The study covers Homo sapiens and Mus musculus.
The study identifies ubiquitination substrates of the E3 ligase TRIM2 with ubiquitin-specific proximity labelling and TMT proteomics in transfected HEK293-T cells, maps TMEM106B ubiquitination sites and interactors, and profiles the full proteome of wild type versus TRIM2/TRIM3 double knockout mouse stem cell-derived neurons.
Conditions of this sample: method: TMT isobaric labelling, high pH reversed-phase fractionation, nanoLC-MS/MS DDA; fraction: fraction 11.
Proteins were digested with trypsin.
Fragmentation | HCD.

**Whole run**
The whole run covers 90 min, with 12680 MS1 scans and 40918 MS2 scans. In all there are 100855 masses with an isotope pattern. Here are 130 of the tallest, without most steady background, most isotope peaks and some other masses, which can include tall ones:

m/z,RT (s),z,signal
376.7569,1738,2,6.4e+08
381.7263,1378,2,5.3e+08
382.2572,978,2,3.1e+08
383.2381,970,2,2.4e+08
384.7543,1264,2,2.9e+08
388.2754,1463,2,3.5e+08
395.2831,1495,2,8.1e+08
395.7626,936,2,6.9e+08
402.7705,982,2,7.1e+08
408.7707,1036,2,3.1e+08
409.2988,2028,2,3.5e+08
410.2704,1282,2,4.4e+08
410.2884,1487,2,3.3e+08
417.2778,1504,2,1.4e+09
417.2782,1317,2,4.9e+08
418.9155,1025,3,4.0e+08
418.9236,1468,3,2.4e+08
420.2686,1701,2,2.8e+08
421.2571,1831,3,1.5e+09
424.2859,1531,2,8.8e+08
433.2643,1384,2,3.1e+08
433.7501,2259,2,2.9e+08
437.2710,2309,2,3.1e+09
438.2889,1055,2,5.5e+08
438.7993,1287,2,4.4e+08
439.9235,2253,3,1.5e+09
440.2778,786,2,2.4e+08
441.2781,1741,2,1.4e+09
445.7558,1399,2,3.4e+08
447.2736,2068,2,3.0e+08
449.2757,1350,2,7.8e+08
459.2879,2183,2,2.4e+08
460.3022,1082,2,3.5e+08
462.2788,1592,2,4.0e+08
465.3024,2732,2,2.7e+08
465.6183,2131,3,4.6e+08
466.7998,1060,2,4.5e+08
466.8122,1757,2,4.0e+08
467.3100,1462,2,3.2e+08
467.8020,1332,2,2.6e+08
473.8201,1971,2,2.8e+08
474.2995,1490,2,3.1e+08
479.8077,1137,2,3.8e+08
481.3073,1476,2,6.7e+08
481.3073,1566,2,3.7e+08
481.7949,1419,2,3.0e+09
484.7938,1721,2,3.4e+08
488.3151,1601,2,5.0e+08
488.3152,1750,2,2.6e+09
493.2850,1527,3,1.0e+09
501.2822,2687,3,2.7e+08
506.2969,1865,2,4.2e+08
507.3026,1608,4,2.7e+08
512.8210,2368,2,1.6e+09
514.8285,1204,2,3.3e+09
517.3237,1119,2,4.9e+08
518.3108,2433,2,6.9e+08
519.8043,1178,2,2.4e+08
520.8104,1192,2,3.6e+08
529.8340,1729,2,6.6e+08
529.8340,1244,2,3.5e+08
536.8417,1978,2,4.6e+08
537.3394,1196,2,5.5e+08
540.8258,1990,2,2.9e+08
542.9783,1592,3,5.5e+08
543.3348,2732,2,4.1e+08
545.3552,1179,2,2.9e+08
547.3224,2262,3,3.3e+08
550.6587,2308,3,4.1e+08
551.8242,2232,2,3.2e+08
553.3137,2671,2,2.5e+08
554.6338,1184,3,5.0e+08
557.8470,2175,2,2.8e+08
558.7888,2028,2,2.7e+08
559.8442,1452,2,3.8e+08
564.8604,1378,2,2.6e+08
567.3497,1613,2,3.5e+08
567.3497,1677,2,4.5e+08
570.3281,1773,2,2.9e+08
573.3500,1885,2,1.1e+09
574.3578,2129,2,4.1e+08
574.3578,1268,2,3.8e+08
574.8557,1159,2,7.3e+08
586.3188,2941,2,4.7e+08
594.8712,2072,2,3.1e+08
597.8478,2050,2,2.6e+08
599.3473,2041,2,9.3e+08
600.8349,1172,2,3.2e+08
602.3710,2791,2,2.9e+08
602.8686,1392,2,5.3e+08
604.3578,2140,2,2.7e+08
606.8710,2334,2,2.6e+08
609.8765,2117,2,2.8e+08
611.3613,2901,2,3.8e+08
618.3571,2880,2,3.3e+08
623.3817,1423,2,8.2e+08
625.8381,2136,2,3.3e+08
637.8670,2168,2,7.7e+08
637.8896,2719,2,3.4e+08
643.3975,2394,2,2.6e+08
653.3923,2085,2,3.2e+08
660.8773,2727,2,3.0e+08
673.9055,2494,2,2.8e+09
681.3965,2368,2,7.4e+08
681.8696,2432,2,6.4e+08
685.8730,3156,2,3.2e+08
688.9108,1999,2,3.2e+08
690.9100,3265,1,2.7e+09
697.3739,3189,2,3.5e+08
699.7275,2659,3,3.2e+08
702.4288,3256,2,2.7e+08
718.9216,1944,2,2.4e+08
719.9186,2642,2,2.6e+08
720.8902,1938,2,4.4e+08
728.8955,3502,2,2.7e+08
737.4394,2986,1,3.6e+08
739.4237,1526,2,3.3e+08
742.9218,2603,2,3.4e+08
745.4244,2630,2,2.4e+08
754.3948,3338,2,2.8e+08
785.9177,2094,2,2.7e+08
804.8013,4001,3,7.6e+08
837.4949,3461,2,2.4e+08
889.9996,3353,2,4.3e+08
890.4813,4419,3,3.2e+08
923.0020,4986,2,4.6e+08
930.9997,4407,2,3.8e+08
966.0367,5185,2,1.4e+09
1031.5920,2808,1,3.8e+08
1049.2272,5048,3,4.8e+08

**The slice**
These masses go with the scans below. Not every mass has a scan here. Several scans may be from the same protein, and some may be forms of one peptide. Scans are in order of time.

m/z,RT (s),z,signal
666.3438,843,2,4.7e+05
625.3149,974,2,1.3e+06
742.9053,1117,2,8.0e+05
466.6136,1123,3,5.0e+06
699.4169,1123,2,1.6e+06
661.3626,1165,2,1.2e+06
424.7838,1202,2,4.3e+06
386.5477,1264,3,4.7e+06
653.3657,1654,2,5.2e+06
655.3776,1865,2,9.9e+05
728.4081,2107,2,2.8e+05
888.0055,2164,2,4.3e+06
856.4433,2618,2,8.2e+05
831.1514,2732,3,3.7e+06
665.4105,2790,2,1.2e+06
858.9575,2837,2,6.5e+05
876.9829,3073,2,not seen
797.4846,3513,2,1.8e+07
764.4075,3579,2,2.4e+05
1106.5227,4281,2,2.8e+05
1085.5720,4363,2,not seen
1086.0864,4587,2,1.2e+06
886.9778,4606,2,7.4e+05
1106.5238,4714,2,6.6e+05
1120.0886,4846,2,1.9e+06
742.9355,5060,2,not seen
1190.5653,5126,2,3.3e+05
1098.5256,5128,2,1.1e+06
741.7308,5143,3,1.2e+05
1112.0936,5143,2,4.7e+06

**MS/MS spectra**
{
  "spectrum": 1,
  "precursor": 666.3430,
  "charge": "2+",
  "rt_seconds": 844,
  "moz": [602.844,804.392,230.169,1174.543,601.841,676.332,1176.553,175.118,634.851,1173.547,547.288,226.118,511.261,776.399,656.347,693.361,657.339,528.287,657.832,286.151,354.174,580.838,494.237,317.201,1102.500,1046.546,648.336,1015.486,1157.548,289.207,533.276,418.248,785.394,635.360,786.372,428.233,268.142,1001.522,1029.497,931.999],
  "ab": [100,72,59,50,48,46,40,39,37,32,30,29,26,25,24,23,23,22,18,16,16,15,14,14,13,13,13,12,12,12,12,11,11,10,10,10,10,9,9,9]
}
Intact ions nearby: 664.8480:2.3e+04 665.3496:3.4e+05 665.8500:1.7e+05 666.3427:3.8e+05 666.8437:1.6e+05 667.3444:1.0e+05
Rank 1: (tmt)-STEEQPQQR [confident]
From: m-AAA protease-interacting protein 1, mitochondrial (Maip1, Q8BHE8)
Annotation: [(175.118, "y1"), (226.118, "int. QP"), (230.169, "tag ion"), (286.151, "y2-17"), (289.207, "a1"), (317.201, "b1"), (354.174, "int. QPQ"), (418.248, "b2"), (511.261, "y4-17"), (528.287, "y4"), (547.288, "b3"), (648.336, "a4"), (656.347, "y5"), (657.339, "p-18(2+)"), (657.832, "p-17(2+)"), (676.332, "b4"), (776.399, "a5"), (785.394, "y6"), (786.372, "b5-18"), (804.392, "b5"), (1015.486, "y8"), (1029.497, "b7"), (1157.548, "b8")]

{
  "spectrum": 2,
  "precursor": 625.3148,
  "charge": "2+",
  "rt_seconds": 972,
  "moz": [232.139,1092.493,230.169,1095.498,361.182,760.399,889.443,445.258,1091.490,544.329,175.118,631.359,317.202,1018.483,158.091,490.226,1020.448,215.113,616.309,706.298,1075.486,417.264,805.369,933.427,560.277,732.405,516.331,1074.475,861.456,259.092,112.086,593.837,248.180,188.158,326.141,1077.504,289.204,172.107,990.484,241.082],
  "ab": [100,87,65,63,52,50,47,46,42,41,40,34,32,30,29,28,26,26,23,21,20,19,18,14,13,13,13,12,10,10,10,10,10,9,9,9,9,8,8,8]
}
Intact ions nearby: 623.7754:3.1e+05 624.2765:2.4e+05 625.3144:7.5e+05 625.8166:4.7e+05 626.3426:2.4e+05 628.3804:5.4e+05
Rank 1: (tmt)-SQVSEEEGR [confident]
From: Protein 4.1 (Epb41, P48193)
Annotation: [(112.086, "imm. R-17"), (158.091, "y1-17"), (175.118, "y1"), (215.113, "y2-17"), (230.169, "tag ion"), (232.139, "y2"), (241.082, "int. EE-18"), (259.092, "int. EE"), (289.204, "a1"), (317.202, "b1"), (361.182, "y3"), (417.264, "a2"), (445.258, "b2"), (490.226, "y4"), (516.331, "a3"), (544.329, "b3"), (616.309, "p-18(2+)"), (631.359, "b4"), (706.298, "y6"), (732.405, "a5"), (760.399, "b5"), (805.369, "y7"), (889.443, "b6"), (933.427, "y8"), (990.484, "a7"), (1018.483, "b7")]

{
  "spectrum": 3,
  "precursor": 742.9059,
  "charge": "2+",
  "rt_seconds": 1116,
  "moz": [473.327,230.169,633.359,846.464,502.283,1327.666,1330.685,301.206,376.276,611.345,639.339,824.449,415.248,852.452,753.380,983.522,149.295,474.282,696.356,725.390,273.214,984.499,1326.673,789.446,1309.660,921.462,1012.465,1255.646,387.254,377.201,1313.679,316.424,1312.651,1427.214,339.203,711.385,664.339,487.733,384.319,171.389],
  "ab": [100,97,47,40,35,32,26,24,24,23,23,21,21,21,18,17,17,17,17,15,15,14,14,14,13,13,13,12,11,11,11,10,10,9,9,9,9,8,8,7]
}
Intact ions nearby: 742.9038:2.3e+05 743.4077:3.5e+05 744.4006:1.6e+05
Rank 1: (tmt)-ANSHGGVC(cam)PK(tmt) [confident]
From: Disintegrin and metalloproteinase domain-containing protein 17 (Adam17, Q9Z0F8)
Annotation: [(230.169, "tag ion"), (273.214, "a1"), (301.206, "b1"), (376.276, "y1"), (377.201, "b6(2+)"), (387.254, "a2"), (415.248, "b2"), (473.327, "y2"), (474.282, "a3"), (502.283, "b3"), (611.345, "a4"), (633.359, "y3"), (639.339, "b4"), (696.356, "b5"), (725.390, "a6"), (753.380, "b6"), (789.446, "y5"), (824.449, "a7"), (846.464, "y6"), (852.452, "b7"), (983.522, "y7"), (1012.465, "b8")]

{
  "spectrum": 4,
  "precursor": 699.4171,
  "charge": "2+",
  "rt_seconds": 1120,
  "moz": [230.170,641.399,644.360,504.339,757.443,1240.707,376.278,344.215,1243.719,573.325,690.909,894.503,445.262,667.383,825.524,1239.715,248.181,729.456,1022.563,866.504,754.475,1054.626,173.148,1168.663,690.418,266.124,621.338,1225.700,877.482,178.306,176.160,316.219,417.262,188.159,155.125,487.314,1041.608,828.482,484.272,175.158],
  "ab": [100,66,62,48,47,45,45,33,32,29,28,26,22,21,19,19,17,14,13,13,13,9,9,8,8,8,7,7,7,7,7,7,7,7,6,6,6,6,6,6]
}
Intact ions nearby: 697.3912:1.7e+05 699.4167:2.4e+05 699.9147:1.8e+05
Rank 1: (tmt)-NTQAIHQK(tmt) [confident]
From: Elongation factor-like GTPase 1 (Efl1, Q8C0D5)
Annotation: [(230.170, "tag ion"), (266.124, "int. HQ"), (316.219, "a1"), (344.215, "b1"), (376.278, "y1"), (445.262, "b2"), (487.314, "y2-17"), (504.339, "y2"), (573.325, "b3"), (641.399, "y3"), (644.360, "b4"), (690.418, "p-18(2+)"), (690.909, "p-17(2+)"), (754.475, "y4"), (757.443, "b5"), (825.524, "y5"), (866.504, "a6"), (877.482, "b6-17"), (894.503, "b6"), (1022.563, "b7"), (1054.626, "y7")]

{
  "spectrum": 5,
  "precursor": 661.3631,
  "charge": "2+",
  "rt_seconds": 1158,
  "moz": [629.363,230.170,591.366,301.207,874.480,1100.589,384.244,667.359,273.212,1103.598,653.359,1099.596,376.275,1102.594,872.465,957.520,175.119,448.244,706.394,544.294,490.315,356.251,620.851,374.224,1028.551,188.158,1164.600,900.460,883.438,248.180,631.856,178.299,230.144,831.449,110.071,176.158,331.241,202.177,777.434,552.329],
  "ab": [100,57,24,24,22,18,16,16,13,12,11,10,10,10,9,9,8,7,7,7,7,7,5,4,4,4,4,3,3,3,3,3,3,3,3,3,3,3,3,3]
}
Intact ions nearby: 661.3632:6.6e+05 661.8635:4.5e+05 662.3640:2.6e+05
Rank 1: (tmt)-AM(ox)PADTNK(tmt) [confident]
From: ER membrane protein complex subunit 3 (Emc3, Q99KI3)
Annotation: [(230.170, "tag ion"), (273.212, "a1"), (301.207, "b1"), (376.275, "y1"), (384.244, "b2-64"), (448.244, "b2"), (490.315, "y2"), (591.366, "y3"), (629.363, "p-64(2+)"), (667.359, "b5-64"), (706.394, "y4"), (777.434, "y5"), (874.480, "y6"), (957.520, "y7-64")]

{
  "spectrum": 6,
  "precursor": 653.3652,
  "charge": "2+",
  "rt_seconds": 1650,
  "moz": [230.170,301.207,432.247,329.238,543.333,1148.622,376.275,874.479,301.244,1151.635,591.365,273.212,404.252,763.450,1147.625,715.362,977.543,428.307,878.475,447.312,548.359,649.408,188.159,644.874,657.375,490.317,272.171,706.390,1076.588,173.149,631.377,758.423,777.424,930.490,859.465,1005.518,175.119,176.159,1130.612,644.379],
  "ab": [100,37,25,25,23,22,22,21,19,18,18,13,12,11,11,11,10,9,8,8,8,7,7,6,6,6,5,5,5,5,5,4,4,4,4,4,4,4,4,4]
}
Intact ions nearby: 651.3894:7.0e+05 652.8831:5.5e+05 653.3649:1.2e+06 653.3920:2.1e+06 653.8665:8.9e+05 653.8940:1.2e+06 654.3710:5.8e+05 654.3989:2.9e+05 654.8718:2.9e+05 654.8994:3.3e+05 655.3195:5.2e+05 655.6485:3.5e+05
Compared with scan 5, this peptide measures about 16.00 Da lighter. Shared peaks include that scan's b1, y1, y2, y3, y4, y5 and y6. Shifted by that mass: scan 5's b2 to 432.247.
Rank 1: (tmt)-AMPADTNK(tmt) [confident]
From: ER membrane protein complex subunit 3 (Emc3, Q99KI3)
Annotation: [(230.170, "tag ion"), (273.212, "a1"), (301.207, "b1"), (376.275, "y1"), (404.252, "a2"), (432.247, "b2"), (490.317, "y2"), (591.365, "y3"), (706.390, "y4"), (715.362, "b5"), (777.424, "y5"), (874.479, "y6"), (1005.518, "y7")]

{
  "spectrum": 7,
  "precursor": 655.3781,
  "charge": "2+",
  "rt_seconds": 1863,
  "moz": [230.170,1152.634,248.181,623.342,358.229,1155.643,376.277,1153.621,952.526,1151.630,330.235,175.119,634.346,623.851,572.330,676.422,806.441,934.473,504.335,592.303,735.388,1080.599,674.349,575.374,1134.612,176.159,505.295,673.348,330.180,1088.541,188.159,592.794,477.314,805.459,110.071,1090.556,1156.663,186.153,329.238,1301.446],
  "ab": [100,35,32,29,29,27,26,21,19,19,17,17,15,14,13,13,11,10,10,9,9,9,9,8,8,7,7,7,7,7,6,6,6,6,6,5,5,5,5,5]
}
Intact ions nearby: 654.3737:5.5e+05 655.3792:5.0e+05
Rank 1: (tmt)-QFETAQK(tmt) [confident]
From: Disintegrin and metalloproteinase domain-containing protein 17 (Adam17, Q9Z0F8) (or a close relative)
Annotation: [(230.170, "tag ion"), (330.235, "a1"), (358.229, "b1"), (376.277, "y1"), (504.335, "y2"), (505.295, "b2"), (575.374, "y3"), (634.346, "b3"), (676.422, "y4"), (735.388, "b4"), (805.459, "y5"), (934.473, "b6"), (952.526, "y6")]

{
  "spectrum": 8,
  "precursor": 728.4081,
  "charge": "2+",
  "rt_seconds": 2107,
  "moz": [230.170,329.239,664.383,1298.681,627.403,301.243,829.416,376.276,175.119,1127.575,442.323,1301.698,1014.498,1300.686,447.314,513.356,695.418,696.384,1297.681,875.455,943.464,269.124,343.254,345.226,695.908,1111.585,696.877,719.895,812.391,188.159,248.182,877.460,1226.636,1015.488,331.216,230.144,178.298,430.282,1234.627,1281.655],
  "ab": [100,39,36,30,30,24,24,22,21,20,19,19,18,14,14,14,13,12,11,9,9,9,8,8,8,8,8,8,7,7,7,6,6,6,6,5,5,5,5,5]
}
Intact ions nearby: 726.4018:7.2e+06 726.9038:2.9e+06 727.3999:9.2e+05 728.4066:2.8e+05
Rank 1: (tmt)-VLANPGNSQ(deam)VAR [tentative]; alternatively (tmt)-VLANPGN(deam)SQVAR [tentative]
Positional isomers that this scan does not fully resolve.
From: Importin subunit beta-1 (Kpnb1, P70168)
Annotation, assuming the first: [(175.119, "y1"), (230.170, "tag ion"), (269.124, "int. NPG"), (301.243, "a1"), (329.239, "b1"), (345.226, "y3"), (442.323, "b2"), (513.356, "b3"), (627.403, "b4"), (719.895, "p-17(2+)"), (812.391, "y8-17"), (829.416, "y8"), (943.464, "y9"), (1014.498, "y10"), (1111.585, "b9"), (1127.575, "y11")]

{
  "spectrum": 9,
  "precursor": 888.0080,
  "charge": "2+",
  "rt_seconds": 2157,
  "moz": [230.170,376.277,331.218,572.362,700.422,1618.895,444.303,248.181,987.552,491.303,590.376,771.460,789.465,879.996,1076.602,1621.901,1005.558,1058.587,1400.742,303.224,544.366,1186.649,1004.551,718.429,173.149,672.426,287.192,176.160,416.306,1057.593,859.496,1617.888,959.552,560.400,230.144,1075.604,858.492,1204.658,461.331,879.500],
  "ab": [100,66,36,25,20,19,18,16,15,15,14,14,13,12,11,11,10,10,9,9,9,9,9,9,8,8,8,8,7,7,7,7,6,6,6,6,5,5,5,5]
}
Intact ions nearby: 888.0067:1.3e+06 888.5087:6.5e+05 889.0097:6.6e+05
Rank 1: (tmt)-TLQQASQAQVDK(tmt) [confident]
From: Importin subunit beta-1 (Kpnb1, P70168)
Annotation: [(230.170, "tag ion"), (303.224, "a1"), (331.218, "b1"), (376.277, "y1"), (416.306, "a2"), (444.303, "b2"), (491.303, "y2"), (544.366, "a3"), (572.362, "b3"), (590.376, "y3"), (672.426, "a4"), (700.422, "b4"), (718.429, "y4"), (771.460, "b5"), (789.465, "y5"), (858.492, "b6"), (879.500, "p-17(2+)"), (1004.551, "y7"), (1005.558, "y7 iso1"), (1057.593, "b8"), (1058.587, "b8 iso1"), (1075.604, "y8")]

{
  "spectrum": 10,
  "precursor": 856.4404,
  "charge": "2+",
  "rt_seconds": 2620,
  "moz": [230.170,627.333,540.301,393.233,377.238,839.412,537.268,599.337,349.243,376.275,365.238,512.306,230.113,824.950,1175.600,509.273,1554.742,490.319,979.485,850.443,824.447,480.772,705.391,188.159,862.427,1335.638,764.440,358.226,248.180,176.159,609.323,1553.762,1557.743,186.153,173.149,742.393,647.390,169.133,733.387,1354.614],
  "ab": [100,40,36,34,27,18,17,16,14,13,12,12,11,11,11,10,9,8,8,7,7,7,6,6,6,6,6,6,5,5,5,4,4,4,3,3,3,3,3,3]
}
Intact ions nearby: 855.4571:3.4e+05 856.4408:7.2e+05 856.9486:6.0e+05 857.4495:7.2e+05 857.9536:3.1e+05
Rank 1: (tmt)-FC(cam)PVEGSSENK(tmt) [confident]
From: Dihydropyrimidinase-related protein 2 (Dpysl2, A0AAQ4VMY7)
Annotation: [(230.170, "tag ion"), (349.243, "a1"), (376.275, "y1"), (377.238, "b1"), (490.319, "y2"), (509.273, "a2"), (537.268, "b2"), (705.391, "a4"), (733.387, "b4"), (850.443, "y6"), (862.427, "b5"), (979.485, "y7"), (1175.600, "y9"), (1335.638, "y10")]

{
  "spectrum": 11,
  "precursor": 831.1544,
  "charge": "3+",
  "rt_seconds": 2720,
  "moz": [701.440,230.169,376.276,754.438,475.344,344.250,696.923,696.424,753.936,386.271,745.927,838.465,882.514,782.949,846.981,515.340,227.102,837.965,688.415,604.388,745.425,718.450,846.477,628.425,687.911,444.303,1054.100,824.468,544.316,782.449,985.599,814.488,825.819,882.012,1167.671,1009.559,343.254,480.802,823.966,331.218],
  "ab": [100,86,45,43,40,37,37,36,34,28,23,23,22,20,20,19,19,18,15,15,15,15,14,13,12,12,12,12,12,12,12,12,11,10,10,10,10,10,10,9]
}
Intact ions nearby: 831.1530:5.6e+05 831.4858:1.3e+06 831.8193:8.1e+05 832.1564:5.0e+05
Rank 1: (tmt)-RPLRPQVVTDDGQVPEVK(tmt) [confident]
From: Adipocyte plasma membrane-associated protein (Apmap, Q9D7N9)
Annotation: [(227.102, "int. PE"), (230.169, "tag ion"), (376.276, "y1"), (386.271, "b1"), (475.344, "y2"), (480.802, "b6-17(2+)"), (604.388, "y3"), (687.911, "b10-17(2+)"), (688.415, "b10-17(2+) iso1"), (696.424, "b10(2+)"), (696.923, "b10(2+) iso1"), (701.440, "y4"), (745.425, "b11-17(2+)"), (745.927, "b11-17(2+) iso1"), (753.936, "b11(2+)"), (754.438, "b11(2+) iso1"), (782.449, "b12(2+)"), (782.949, "b12(2+) iso1"), (837.965, "b13-17(2+)"), (838.465, "b13-17(2+) iso1"), (846.477, "b13(2+)"), (846.981, "b13(2+) iso1"), (985.599, "y7")]

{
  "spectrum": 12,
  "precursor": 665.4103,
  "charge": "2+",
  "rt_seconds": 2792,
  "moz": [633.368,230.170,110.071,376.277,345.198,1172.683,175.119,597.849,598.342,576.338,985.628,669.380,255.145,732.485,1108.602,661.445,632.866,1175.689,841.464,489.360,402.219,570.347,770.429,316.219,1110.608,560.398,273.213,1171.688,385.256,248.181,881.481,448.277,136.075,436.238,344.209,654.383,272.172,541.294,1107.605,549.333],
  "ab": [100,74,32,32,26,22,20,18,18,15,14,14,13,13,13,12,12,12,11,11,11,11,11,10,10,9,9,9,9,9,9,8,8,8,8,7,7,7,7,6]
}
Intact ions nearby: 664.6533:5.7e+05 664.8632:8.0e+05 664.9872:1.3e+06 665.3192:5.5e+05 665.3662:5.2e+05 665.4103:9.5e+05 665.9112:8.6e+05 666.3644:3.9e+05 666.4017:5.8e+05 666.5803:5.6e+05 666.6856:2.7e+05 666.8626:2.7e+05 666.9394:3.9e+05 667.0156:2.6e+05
Rank 1: (tmt)-DGPVATALK(tmt) [confident]
From: Histone deacetylase 4 (Hdac4, Q6NZM9)
Annotation: [(230.170, "tag ion"), (345.198, "b1"), (376.277, "y1"), (402.219, "b2"), (489.360, "y2"), (560.398, "y3"), (570.347, "a4"), (598.342, "b4"), (661.445, "y4"), (669.380, "b5"), (732.485, "y5"), (770.429, "b6"), (841.464, "b7"), (985.628, "y8")]

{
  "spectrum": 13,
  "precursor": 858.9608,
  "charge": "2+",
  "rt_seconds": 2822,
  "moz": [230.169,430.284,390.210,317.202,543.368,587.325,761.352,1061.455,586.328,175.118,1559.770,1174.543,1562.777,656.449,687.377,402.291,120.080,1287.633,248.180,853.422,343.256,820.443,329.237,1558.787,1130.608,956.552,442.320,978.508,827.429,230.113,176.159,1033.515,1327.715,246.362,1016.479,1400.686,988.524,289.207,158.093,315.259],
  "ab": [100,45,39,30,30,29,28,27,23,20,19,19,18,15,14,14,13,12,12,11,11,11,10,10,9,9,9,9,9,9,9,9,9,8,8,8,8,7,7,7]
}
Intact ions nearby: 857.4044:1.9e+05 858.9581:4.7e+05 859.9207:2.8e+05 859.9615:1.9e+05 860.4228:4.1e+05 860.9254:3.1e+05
Rank 1: (tmt)-SLILGQDNAADQSR [confident]
From: ER membrane protein complex subunit 3 (Emc3, Q99KI3)
Annotation: [(158.093, "y1-17"), (175.118, "y1"), (230.169, "tag ion"), (289.207, "a1"), (317.202, "b1"), (390.210, "y3"), (402.291, "a2"), (430.284, "b2"), (543.368, "b3"), (656.449, "b4"), (761.352, "y7"), (956.552, "b7"), (1061.455, "y10"), (1174.543, "y11"), (1287.633, "y12"), (1327.715, "b11"), (1400.686, "y13")]

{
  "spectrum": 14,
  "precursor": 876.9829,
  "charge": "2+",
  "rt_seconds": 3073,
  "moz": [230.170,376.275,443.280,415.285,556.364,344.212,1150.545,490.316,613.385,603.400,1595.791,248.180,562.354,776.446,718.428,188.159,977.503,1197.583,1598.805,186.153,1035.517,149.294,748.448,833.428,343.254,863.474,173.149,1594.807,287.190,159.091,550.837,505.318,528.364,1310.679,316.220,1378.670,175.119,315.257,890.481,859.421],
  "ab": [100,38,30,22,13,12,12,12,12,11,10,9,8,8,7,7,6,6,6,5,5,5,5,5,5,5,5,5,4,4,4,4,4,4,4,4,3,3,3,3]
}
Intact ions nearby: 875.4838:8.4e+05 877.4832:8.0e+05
Rank 1: (tmt)-GGVIGYSGDDINK(tmt) [confident]
From: Dolichyl-diphosphooligosaccharide--protein glycosyltransferase subunit STT3B (Stt3b, Q3TDQ1)
Annotation: [(230.170, "tag ion"), (287.190, "b1"), (316.220, "a2"), (344.212, "b2"), (376.275, "y1"), (415.285, "a3"), (443.280, "b3"), (490.316, "y2"), (528.364, "a4"), (556.364, "b4"), (603.400, "y3"), (613.385, "b5"), (718.428, "y4"), (748.448, "a6"), (776.446, "b6"), (863.474, "b7"), (890.481, "y6"), (977.503, "y7"), (1035.517, "b9"), (1150.545, "b10"), (1197.583, "y9"), (1310.679, "y10")]

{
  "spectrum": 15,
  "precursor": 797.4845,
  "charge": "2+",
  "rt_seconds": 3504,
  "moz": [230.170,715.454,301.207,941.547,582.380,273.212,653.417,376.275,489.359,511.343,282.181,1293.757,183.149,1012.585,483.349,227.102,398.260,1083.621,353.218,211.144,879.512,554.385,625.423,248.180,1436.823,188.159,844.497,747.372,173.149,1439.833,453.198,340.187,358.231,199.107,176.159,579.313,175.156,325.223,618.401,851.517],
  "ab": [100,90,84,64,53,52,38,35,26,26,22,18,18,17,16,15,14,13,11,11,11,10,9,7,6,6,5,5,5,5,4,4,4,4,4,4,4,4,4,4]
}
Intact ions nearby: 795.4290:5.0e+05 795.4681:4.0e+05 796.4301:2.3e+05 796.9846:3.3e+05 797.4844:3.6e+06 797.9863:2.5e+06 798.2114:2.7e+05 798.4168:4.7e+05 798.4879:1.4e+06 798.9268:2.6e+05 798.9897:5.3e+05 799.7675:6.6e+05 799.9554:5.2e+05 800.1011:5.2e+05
Rank 1: (tmt)-APIAAPEPELK(tmt) [confident]
From: Protein 4.1 (Epb41, P48193)
Annotation: [(183.149, "int. PI-28"), (199.107, "int. PE-28"), (211.144, "int. PI"), (227.102, "int. PE"), (230.170, "tag ion"), (273.212, "a1"), (282.181, "int. PIA"), (301.207, "b1"), (340.187, "int. PEL"), (353.218, "int. PIAA"), (376.275, "y1"), (398.260, "b2"), (453.198, "int. PEPE"), (483.349, "a3"), (489.359, "y2"), (511.343, "b3"), (554.385, "a4"), (579.313, "int. PIAAPE"), (582.380, "b4"), (618.401, "y3"), (625.423, "a5"), (653.417, "b5"), (715.454, "y4"), (844.497, "y5"), (851.517, "a7"), (879.512, "b7"), (941.547, "y6"), (1012.585, "y7"), (1083.621, "y8"), (1293.757, "y10")]

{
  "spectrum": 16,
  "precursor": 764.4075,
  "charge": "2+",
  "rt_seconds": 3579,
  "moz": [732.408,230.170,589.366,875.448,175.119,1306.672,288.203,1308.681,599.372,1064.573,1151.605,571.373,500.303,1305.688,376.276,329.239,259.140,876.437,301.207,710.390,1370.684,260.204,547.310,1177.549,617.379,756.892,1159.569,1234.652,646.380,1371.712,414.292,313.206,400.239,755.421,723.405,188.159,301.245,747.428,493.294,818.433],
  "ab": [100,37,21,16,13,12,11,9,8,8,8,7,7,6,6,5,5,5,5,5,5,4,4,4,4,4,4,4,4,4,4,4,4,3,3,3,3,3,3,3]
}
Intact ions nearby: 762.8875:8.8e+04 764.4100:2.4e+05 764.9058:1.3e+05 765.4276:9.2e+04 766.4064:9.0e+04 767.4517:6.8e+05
Rank 1: (tmt)-M(ox)SFVNDLTVTR [confident]
From: Adipocyte plasma membrane-associated protein (Apmap, Q9D7N9)
Annotation: [(175.119, "y1"), (230.170, "tag ion"), (259.140, "y2-17"), (400.239, "b2-64"), (547.310, "b3-64"), (589.366, "y5"), (646.380, "b4-64"), (732.408, "p-64(2+)"), (818.433, "y7"), (875.448, "b6-64"), (1064.573, "y9"), (1151.605, "y10")]

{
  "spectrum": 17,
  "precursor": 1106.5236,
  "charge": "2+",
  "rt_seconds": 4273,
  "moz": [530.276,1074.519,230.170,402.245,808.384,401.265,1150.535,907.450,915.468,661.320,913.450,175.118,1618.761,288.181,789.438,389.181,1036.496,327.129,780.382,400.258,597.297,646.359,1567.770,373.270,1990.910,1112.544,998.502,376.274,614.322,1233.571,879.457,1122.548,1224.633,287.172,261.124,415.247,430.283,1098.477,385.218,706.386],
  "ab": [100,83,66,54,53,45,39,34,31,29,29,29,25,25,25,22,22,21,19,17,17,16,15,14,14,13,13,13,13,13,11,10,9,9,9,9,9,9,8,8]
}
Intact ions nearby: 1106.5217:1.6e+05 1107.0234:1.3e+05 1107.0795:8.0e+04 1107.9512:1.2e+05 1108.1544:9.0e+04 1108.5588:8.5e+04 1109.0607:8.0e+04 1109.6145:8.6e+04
Rank 1: (tmt)-GGADMFVENM(ox)PGFPDNIR [fairly confident]
From: Adipocyte plasma membrane-associated protein (Apmap, Q9D7N9)
Annotation: [(175.118, "y1"), (230.170, "tag ion"), (327.129, "int. PDN"), (385.218, "y3-17"), (402.245, "y3"), (415.247, "b3"), (530.276, "b4"), (597.297, "y5-17"), (614.322, "y5"), (661.320, "b5"), (808.384, "b6"), (879.457, "a7"), (907.450, "b7"), (915.468, "y8"), (998.502, "y9-64"), (1036.496, "b8"), (1074.519, "p-64(2+)"), (1112.544, "y10-64"), (1122.548, "a9"), (1150.535, "b9"), (1233.571, "b10-64"), (1618.761, "y14-64")]

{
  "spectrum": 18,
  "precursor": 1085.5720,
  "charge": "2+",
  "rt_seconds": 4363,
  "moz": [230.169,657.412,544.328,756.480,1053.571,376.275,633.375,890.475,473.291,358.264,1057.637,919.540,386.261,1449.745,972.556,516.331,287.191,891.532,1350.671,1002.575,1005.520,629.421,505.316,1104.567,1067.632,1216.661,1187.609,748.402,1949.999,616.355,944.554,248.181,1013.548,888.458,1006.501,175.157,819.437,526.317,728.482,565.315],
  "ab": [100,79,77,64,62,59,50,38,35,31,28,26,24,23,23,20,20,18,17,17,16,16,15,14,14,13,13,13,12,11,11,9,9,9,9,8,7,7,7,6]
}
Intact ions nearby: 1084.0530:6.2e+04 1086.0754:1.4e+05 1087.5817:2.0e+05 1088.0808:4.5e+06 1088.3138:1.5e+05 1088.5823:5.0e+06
Rank 1: (tmt)-GVSAIVYM(ox)VDAADQEK(tmt) [confident]
From: ADP-ribosylation factor-like protein 8A (Arl8a, Q8VEH3)
Annotation: [(230.169, "tag ion"), (287.191, "b1"), (358.264, "a2"), (376.275, "y1"), (386.261, "b2"), (473.291, "b3"), (505.316, "y2"), (516.331, "a4"), (526.317, "b4-18"), (544.328, "b4"), (616.355, "y3-17"), (633.375, "y3"), (657.412, "b5"), (728.482, "a6"), (748.402, "y4"), (756.480, "b6"), (819.437, "y5"), (890.475, "y6"), (919.540, "b7"), (1002.575, "b8-64"), (1053.571, "p-64(2+)"), (1104.567, "y8"), (1187.609, "y9-64"), (1350.671, "y10-64"), (1449.745, "y11-64")]

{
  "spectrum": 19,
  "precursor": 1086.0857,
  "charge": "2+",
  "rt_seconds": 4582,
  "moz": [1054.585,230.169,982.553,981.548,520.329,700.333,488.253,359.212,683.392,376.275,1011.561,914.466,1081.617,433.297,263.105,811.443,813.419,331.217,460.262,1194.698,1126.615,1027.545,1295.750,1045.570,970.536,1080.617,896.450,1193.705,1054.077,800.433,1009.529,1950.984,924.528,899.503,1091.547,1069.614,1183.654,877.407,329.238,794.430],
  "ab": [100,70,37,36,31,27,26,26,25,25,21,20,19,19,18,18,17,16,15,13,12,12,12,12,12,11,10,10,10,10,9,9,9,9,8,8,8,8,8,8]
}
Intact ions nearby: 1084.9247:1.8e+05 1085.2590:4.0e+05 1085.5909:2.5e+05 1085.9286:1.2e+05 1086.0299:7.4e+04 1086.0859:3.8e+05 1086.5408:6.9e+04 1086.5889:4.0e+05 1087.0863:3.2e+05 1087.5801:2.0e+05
Rank 1: (tmt)-EEM(ox)ELTLVGLQYSGK(tmt) [confident]
From: ADP-ribosylation factor-like protein 8A (Arl8a, Q8VEH3) (or a close relative)
Annotation: [(230.169, "tag ion"), (331.217, "a1"), (359.212, "b1"), (376.275, "y1"), (433.297, "y2"), (460.262, "a2"), (488.253, "b2"), (520.329, "y3"), (683.392, "y4"), (700.333, "b4-64"), (794.430, "y5-17"), (811.443, "y5"), (813.419, "b5-64"), (877.407, "b5"), (914.466, "b6-64"), (924.528, "y6"), (981.548, "y7"), (982.553, "y7 iso1"), (1027.545, "b7-64"), (1080.617, "y8"), (1091.547, "b7"), (1126.615, "b8-64"), (1193.705, "y9")]

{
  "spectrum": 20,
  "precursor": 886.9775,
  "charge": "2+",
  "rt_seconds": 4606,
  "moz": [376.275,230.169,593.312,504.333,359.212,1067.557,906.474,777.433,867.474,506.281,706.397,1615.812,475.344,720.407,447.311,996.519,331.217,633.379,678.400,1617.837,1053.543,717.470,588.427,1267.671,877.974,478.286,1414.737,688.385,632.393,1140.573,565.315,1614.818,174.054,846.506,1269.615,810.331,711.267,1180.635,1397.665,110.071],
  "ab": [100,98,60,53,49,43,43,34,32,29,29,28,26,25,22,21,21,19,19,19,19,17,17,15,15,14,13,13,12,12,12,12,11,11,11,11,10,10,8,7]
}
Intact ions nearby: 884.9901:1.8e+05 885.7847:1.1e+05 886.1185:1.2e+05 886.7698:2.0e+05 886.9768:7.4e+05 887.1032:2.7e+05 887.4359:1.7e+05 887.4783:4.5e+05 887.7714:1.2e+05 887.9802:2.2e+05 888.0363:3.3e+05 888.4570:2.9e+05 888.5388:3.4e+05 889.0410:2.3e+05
Rank 1: (tmt)-EFSIAEFSEGAK(tmt) [confident]
From: m-AAA protease-interacting protein 1, mitochondrial (Maip1, Q8BHE8)
Annotation: [(230.169, "tag ion"), (331.217, "a1"), (359.212, "b1"), (376.275, "y1"), (447.311, "y2"), (478.286, "a2"), (504.333, "y3"), (506.281, "b2"), (565.315, "a3"), (593.312, "b3"), (633.379, "y4"), (678.400, "a4"), (688.385, "b4-18"), (706.397, "b4"), (720.407, "y5"), (777.433, "b5"), (867.474, "y6"), (877.974, "p-18(2+)"), (906.474, "b6"), (996.519, "y7"), (1053.543, "b7"), (1067.557, "y8"), (1140.573, "b8"), (1180.635, "y9"), (1267.671, "y10"), (1269.615, "b9"), (1397.665, "b11"), (1414.737, "y11")]

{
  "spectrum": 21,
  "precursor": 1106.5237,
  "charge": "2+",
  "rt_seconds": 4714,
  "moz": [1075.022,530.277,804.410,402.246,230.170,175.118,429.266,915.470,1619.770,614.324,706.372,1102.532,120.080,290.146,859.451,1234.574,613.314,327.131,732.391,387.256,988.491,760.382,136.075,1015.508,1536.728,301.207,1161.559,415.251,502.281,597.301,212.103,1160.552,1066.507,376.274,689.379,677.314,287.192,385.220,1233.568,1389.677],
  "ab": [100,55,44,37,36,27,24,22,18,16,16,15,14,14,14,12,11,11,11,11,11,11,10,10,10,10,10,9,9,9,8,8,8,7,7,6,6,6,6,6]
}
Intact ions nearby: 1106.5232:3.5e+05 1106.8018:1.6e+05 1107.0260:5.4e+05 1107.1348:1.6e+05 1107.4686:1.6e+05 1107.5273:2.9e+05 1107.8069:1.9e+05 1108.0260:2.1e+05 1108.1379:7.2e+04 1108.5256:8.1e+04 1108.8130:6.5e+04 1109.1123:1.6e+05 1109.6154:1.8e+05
The same precursor as scan 17, but 7 min later. A modification may sit on another residue here, which would move the fragments between the two sites. Recurring here: that scan's b3, b4, y1, y3, y5 and y8.
Rank 1: (tmt)-GGADM(ox)FVENMPGFPDNIR [confident]
From: Adipocyte plasma membrane-associated protein (Apmap, Q9D7N9)
Annotation: [(120.080, "imm. F"), (175.118, "y1"), (230.170, "tag ion"), (287.192, "b1"), (327.131, "int. PDN"), (385.220, "y3-17"), (387.256, "a3"), (402.246, "y3"), (415.251, "b3"), (502.281, "a4"), (530.277, "b4"), (597.301, "y5-17"), (613.314, "b5-64"), (614.324, "y5"), (677.314, "b5"), (760.382, "b6-64"), (859.451, "b7-64"), (915.470, "y8"), (988.491, "b8-64"), (1102.532, "b9-64"), (1160.552, "y10"), (1161.559, "y10 iso1")]

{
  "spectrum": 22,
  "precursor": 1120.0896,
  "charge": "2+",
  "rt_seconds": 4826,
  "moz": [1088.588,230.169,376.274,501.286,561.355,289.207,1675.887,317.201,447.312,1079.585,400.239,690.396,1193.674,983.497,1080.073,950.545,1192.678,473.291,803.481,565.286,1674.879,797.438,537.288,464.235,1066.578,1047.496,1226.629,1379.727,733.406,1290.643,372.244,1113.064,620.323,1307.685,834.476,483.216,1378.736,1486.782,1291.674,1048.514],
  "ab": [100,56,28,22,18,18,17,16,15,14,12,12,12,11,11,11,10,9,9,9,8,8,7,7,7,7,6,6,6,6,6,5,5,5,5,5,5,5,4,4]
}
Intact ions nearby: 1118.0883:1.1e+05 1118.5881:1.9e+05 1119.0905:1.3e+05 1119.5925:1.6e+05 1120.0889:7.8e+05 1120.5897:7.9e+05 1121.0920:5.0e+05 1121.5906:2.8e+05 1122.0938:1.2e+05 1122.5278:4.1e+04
Rank 1: (tmt)-SM(ox)TPAQADLEFLENAK(tmt) [confident]
From: Protein 4.1 (Epb41, P48193)
Annotation: [(230.169, "tag ion"), (289.207, "a1"), (317.201, "b1"), (376.274, "y1"), (400.239, "b2-64"), (447.312, "y2"), (464.235, "b2"), (483.216, "int. PAQAD"), (501.286, "b3-64"), (537.288, "a3"), (561.355, "y3"), (565.286, "b3"), (690.396, "y4"), (797.438, "b6-64"), (803.481, "y5"), (950.545, "y6"), (983.497, "b8-64"), (1047.496, "b8"), (1079.585, "y7"), (1192.678, "y8"), (1193.674, "y8 iso1"), (1307.685, "y9"), (1378.736, "y10"), (1379.727, "y10 iso1"), (1674.879, "y13"), (1675.887, "y13 iso1")]

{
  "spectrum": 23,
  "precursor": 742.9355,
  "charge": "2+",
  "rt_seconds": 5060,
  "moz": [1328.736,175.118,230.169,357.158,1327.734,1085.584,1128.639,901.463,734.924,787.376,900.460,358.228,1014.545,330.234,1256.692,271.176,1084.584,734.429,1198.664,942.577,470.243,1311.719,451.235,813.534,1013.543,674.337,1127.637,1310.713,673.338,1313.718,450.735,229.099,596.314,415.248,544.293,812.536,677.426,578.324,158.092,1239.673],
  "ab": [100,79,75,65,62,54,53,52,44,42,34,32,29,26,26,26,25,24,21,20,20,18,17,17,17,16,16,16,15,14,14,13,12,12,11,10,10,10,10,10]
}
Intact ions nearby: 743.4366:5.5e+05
Rank 1: (tmt)-QGEENLLAILR [confident]
From: Solute carrier family 35 member F1 (Slc35f1, Q8BGK5)
Annotation: [(158.092, "y1-17"), (175.118, "y1"), (230.169, "tag ion"), (271.176, "y2-17"), (330.234, "a1"), (358.228, "b1"), (415.248, "b2"), (544.293, "b3"), (673.338, "b4"), (787.376, "b5"), (812.536, "y7"), (900.460, "b6"), (1013.543, "b7"), (1084.584, "b8"), (1127.637, "y10")]

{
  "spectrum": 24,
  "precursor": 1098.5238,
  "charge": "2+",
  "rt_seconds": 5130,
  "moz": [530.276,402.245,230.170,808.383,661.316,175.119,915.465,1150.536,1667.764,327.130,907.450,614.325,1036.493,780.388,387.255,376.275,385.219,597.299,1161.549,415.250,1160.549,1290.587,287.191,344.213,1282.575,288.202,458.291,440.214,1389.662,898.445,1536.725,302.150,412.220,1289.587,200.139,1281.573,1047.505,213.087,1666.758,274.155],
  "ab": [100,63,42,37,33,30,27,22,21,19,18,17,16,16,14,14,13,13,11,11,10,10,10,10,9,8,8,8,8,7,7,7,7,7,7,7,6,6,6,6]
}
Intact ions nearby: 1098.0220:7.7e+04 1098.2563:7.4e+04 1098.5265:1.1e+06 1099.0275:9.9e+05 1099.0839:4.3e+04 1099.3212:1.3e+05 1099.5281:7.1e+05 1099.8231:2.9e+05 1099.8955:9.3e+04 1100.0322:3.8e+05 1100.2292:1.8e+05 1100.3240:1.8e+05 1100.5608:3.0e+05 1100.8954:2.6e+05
Compared with scan 17, this peptide measures about 16.00 Da lighter. Recurring here: scan 17's b6, b7, b8, b9, y1, y3, y5 and y8.
Rank 1: (tmt)-GGADMFVENMPGFPDNIR [confident]
From: Adipocyte plasma membrane-associated protein (Apmap, Q9D7N9)
Annotation: [(175.119, "y1"), (213.087, "int. PD"), (230.170, "tag ion"), (287.191, "b1"), (288.202, "y2"), (302.150, "int. PGF"), (327.130, "int. PDN"), (344.213, "b2"), (385.219, "y3-17"), (387.255, "a3"), (402.245, "y3"), (415.250, "b3"), (440.214, "int. PDNI"), (530.276, "b4"), (597.299, "y5-17"), (614.325, "y5"), (661.316, "b5"), (780.388, "a6"), (808.383, "b6"), (898.445, "y8-17"), (907.450, "b7"), (915.465, "y8"), (1036.493, "b8"), (1150.536, "b9"), (1160.549, "y10"), (1161.549, "y10 iso1"), (1281.573, "b10"), (1282.575, "b10 iso1"), (1289.587, "y11"), (1290.587, "y11 iso1"), (1666.758, "y14")]

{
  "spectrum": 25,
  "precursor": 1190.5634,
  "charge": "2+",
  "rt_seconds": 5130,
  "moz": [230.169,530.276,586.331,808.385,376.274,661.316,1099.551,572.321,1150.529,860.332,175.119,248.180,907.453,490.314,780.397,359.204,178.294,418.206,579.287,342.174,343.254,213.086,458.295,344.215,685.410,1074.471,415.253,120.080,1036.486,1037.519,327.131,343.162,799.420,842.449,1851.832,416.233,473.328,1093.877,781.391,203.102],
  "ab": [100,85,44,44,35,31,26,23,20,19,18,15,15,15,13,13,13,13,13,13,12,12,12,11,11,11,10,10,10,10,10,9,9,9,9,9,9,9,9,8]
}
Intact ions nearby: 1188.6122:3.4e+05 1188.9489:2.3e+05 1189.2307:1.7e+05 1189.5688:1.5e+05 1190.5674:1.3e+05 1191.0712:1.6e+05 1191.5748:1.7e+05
Against scan 24, this peptide measures about 184.08 Da heavier. Shared peaks include that scan's b2, b3, b4, b5, b6, b7, b8 and b9. Moved by the same mass: that scan's y1 to 359.204 (y3 here), y3 to 586.331 (y5 here), y8 to 1099.551 (y10 here).
Rank 1: (tmt)-GGADMFVENMPGFPDNIRPS [confident]
From: Adipocyte plasma membrane-associated protein (Apmap, Q9D7N9)
Annotation: [(120.080, "imm. F"), (203.102, "y2"), (213.086, "int. PD"), (230.169, "tag ion"), (327.131, "int. PDN"), (342.174, "y3-17"), (343.162, "int. VEN"), (344.215, "b2"), (359.204, "y3"), (415.253, "b3"), (530.276, "b4"), (586.331, "y5"), (661.316, "b5"), (780.397, "y7-18"), (781.391, "y7-17"), (808.385, "b6"), (907.453, "b7"), (1036.486, "b8"), (1099.551, "y10"), (1150.529, "b9")]

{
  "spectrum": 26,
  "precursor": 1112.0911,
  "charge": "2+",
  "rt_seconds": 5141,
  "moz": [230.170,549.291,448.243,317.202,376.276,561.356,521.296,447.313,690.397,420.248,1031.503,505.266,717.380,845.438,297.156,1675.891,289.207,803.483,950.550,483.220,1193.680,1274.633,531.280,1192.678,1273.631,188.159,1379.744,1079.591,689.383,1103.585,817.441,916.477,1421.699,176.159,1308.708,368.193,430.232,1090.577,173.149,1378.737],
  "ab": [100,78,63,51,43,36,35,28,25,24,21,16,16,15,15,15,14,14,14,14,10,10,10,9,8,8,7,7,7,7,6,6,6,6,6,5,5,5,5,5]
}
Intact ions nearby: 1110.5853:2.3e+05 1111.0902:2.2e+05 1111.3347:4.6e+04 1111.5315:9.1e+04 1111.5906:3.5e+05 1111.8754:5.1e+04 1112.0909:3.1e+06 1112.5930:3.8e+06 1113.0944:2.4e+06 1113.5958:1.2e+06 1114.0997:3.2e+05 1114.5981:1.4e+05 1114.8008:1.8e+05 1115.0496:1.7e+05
Compared with scan 22, the neutral mass is about 16.00 Da lighter. Recurring here: scan 22's y2, y3, y4, y5, y6, y7, y8 and y10. Moved by the same mass: that scan's b2 to 448.243, b3 to 549.291, b8 to 1031.503.
Rank 1: (tmt)-SMTPAQADLEFLENAK(tmt) [confident]
From: Protein 4.1 (Epb41, P48193)
Annotation: [(230.170, "tag ion"), (289.207, "a1"), (297.156, "int. PAQ"), (317.202, "b1"), (368.193, "int. PAQA"), (376.276, "y1"), (420.248, "a2"), (430.232, "b2-18"), (447.313, "y2"), (448.243, "b2"), (483.220, "int. PAQAD"), (521.296, "a3"), (531.280, "b3-18"), (549.291, "b3"), (561.356, "y3"), (689.383, "a5"), (690.397, "y4"), (717.380, "b5"), (803.483, "y5"), (817.441, "a6"), (845.438, "b6"), (916.477, "b7"), (950.550, "y6"), (1031.503, "b8"), (1079.591, "y7"), (1103.585, "p-17(2+)"), (1192.678, "y8"), (1193.680, "y8 iso1"), (1273.631, "b10"), (1274.633, "b10 iso1"), (1378.737, "y10"), (1379.744, "y10 iso1")]

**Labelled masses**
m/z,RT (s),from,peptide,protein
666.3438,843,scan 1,(tmt)-STEEQPQQR,Maip1
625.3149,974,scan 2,(tmt)-SQVSEEEGR,Epb41
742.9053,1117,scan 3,(tmt)-ANSHGGVC(cam)PK(tmt),Adam17
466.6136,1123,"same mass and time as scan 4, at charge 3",(tmt)-NTQAIHQK(tmt),Efl1
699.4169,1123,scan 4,(tmt)-NTQAIHQK(tmt),Efl1
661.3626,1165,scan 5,(tmt)-AM(ox)PADTNK(tmt),Emc3
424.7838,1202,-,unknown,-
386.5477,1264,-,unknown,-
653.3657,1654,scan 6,(tmt)-AMPADTNK(tmt),Emc3
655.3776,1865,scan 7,(tmt)-QFETAQK(tmt),Adam17 (or a close relative)
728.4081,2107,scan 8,(tmt)-VLANPGNSQ(deam)VAR (site uncertain),Kpnb1
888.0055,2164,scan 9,(tmt)-TLQQASQAQVDK(tmt),Kpnb1
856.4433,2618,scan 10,(tmt)-FC(cam)PVEGSSENK(tmt),Dpysl2
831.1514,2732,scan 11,(tmt)-RPLRPQVVTDDGQVPEVK(tmt),Apmap
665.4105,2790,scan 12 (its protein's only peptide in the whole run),(tmt)-DGPVATALK(tmt),Hdac4 (rests on one peptide)
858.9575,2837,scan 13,(tmt)-SLILGQDNAADQSR,Emc3
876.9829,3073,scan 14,(tmt)-GGVIGYSGDDINK(tmt),Stt3b
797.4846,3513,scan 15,(tmt)-APIAAPEPELK(tmt),Epb41
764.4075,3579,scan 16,(tmt)-M(ox)SFVNDLTVTR,Apmap
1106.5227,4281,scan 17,(tmt)-GGADMFVENM(ox)PGFPDNIR,Apmap
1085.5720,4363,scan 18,(tmt)-GVSAIVYM(ox)VDAADQEK(tmt),Arl8a
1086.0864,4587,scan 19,(tmt)-EEM(ox)ELTLVGLQYSGK(tmt),Arl8a (or a close relative)
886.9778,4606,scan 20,(tmt)-EFSIAEFSEGAK(tmt),Maip1
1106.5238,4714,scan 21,(tmt)-GGADM(ox)FVENMPGFPDNIR,Apmap
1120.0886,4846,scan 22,(tmt)-SM(ox)TPAQADLEFLENAK(tmt),Epb41
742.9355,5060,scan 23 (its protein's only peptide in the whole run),(tmt)-QGEENLLAILR,Slc35f1 (rests on one peptide)
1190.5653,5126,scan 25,(tmt)-GGADMFVENMPGFPDNIRPS,Apmap
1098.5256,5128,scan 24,(tmt)-GGADMFVENMPGFPDNIR,Apmap
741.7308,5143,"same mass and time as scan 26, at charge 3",(tmt)-SMTPAQADLEFLENAK(tmt),Epb41
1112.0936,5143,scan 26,(tmt)-SMTPAQADLEFLENAK(tmt),Epb41

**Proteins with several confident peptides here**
- Scans 1 and 20: 2 peptides of m-AAA protease-interacting protein 1, mitochondrial (Maip1, Q8BHE8). These scans cover residues 97-105 and 138-149 of its 291 residues.
- Scans 2, 15, 22 and 26: 3 peptides of Protein 4.1 (Epb41, P48193). These scans cover residues 94-102, 132-142 and 377-392 of its 858 residues.
- Scans 3 and 7: 2 peptides of Disintegrin and metalloproteinase domain-containing protein 17 (Adam17, Q9Z0F8). These scans cover residues 358-367 and 526-532 of its 827 residues. 1 of the peptides could also come from a close relative.
- Scans 5, 6 and 13: 2 peptides of ER membrane protein complex subunit 3 (Emc3, Q99KI3). These scans cover residues 184-197 and 209-216 of its 261 residues.
- Scans 8 and 9: 2 peptides of Importin subunit beta-1 (Kpnb1, P70168). These scans cover residues 43-54 and 738-749 of its 876 residues.
- Scans 11, 16, 17, 21, 24 and 25: 4 peptides of Adipocyte plasma membrane-associated protein (Apmap, Q9D7N9). These scans cover residues 11-28, 196-206 and 291-310 of its 415 residues.
- Scans 18 and 19: 2 peptides of ADP-ribosylation factor-like protein 8A (Arl8a, Q8VEH3). These scans cover residues 19-33 and 88-103 of its 186 residues. 1 of the peptides could also come from a close relative.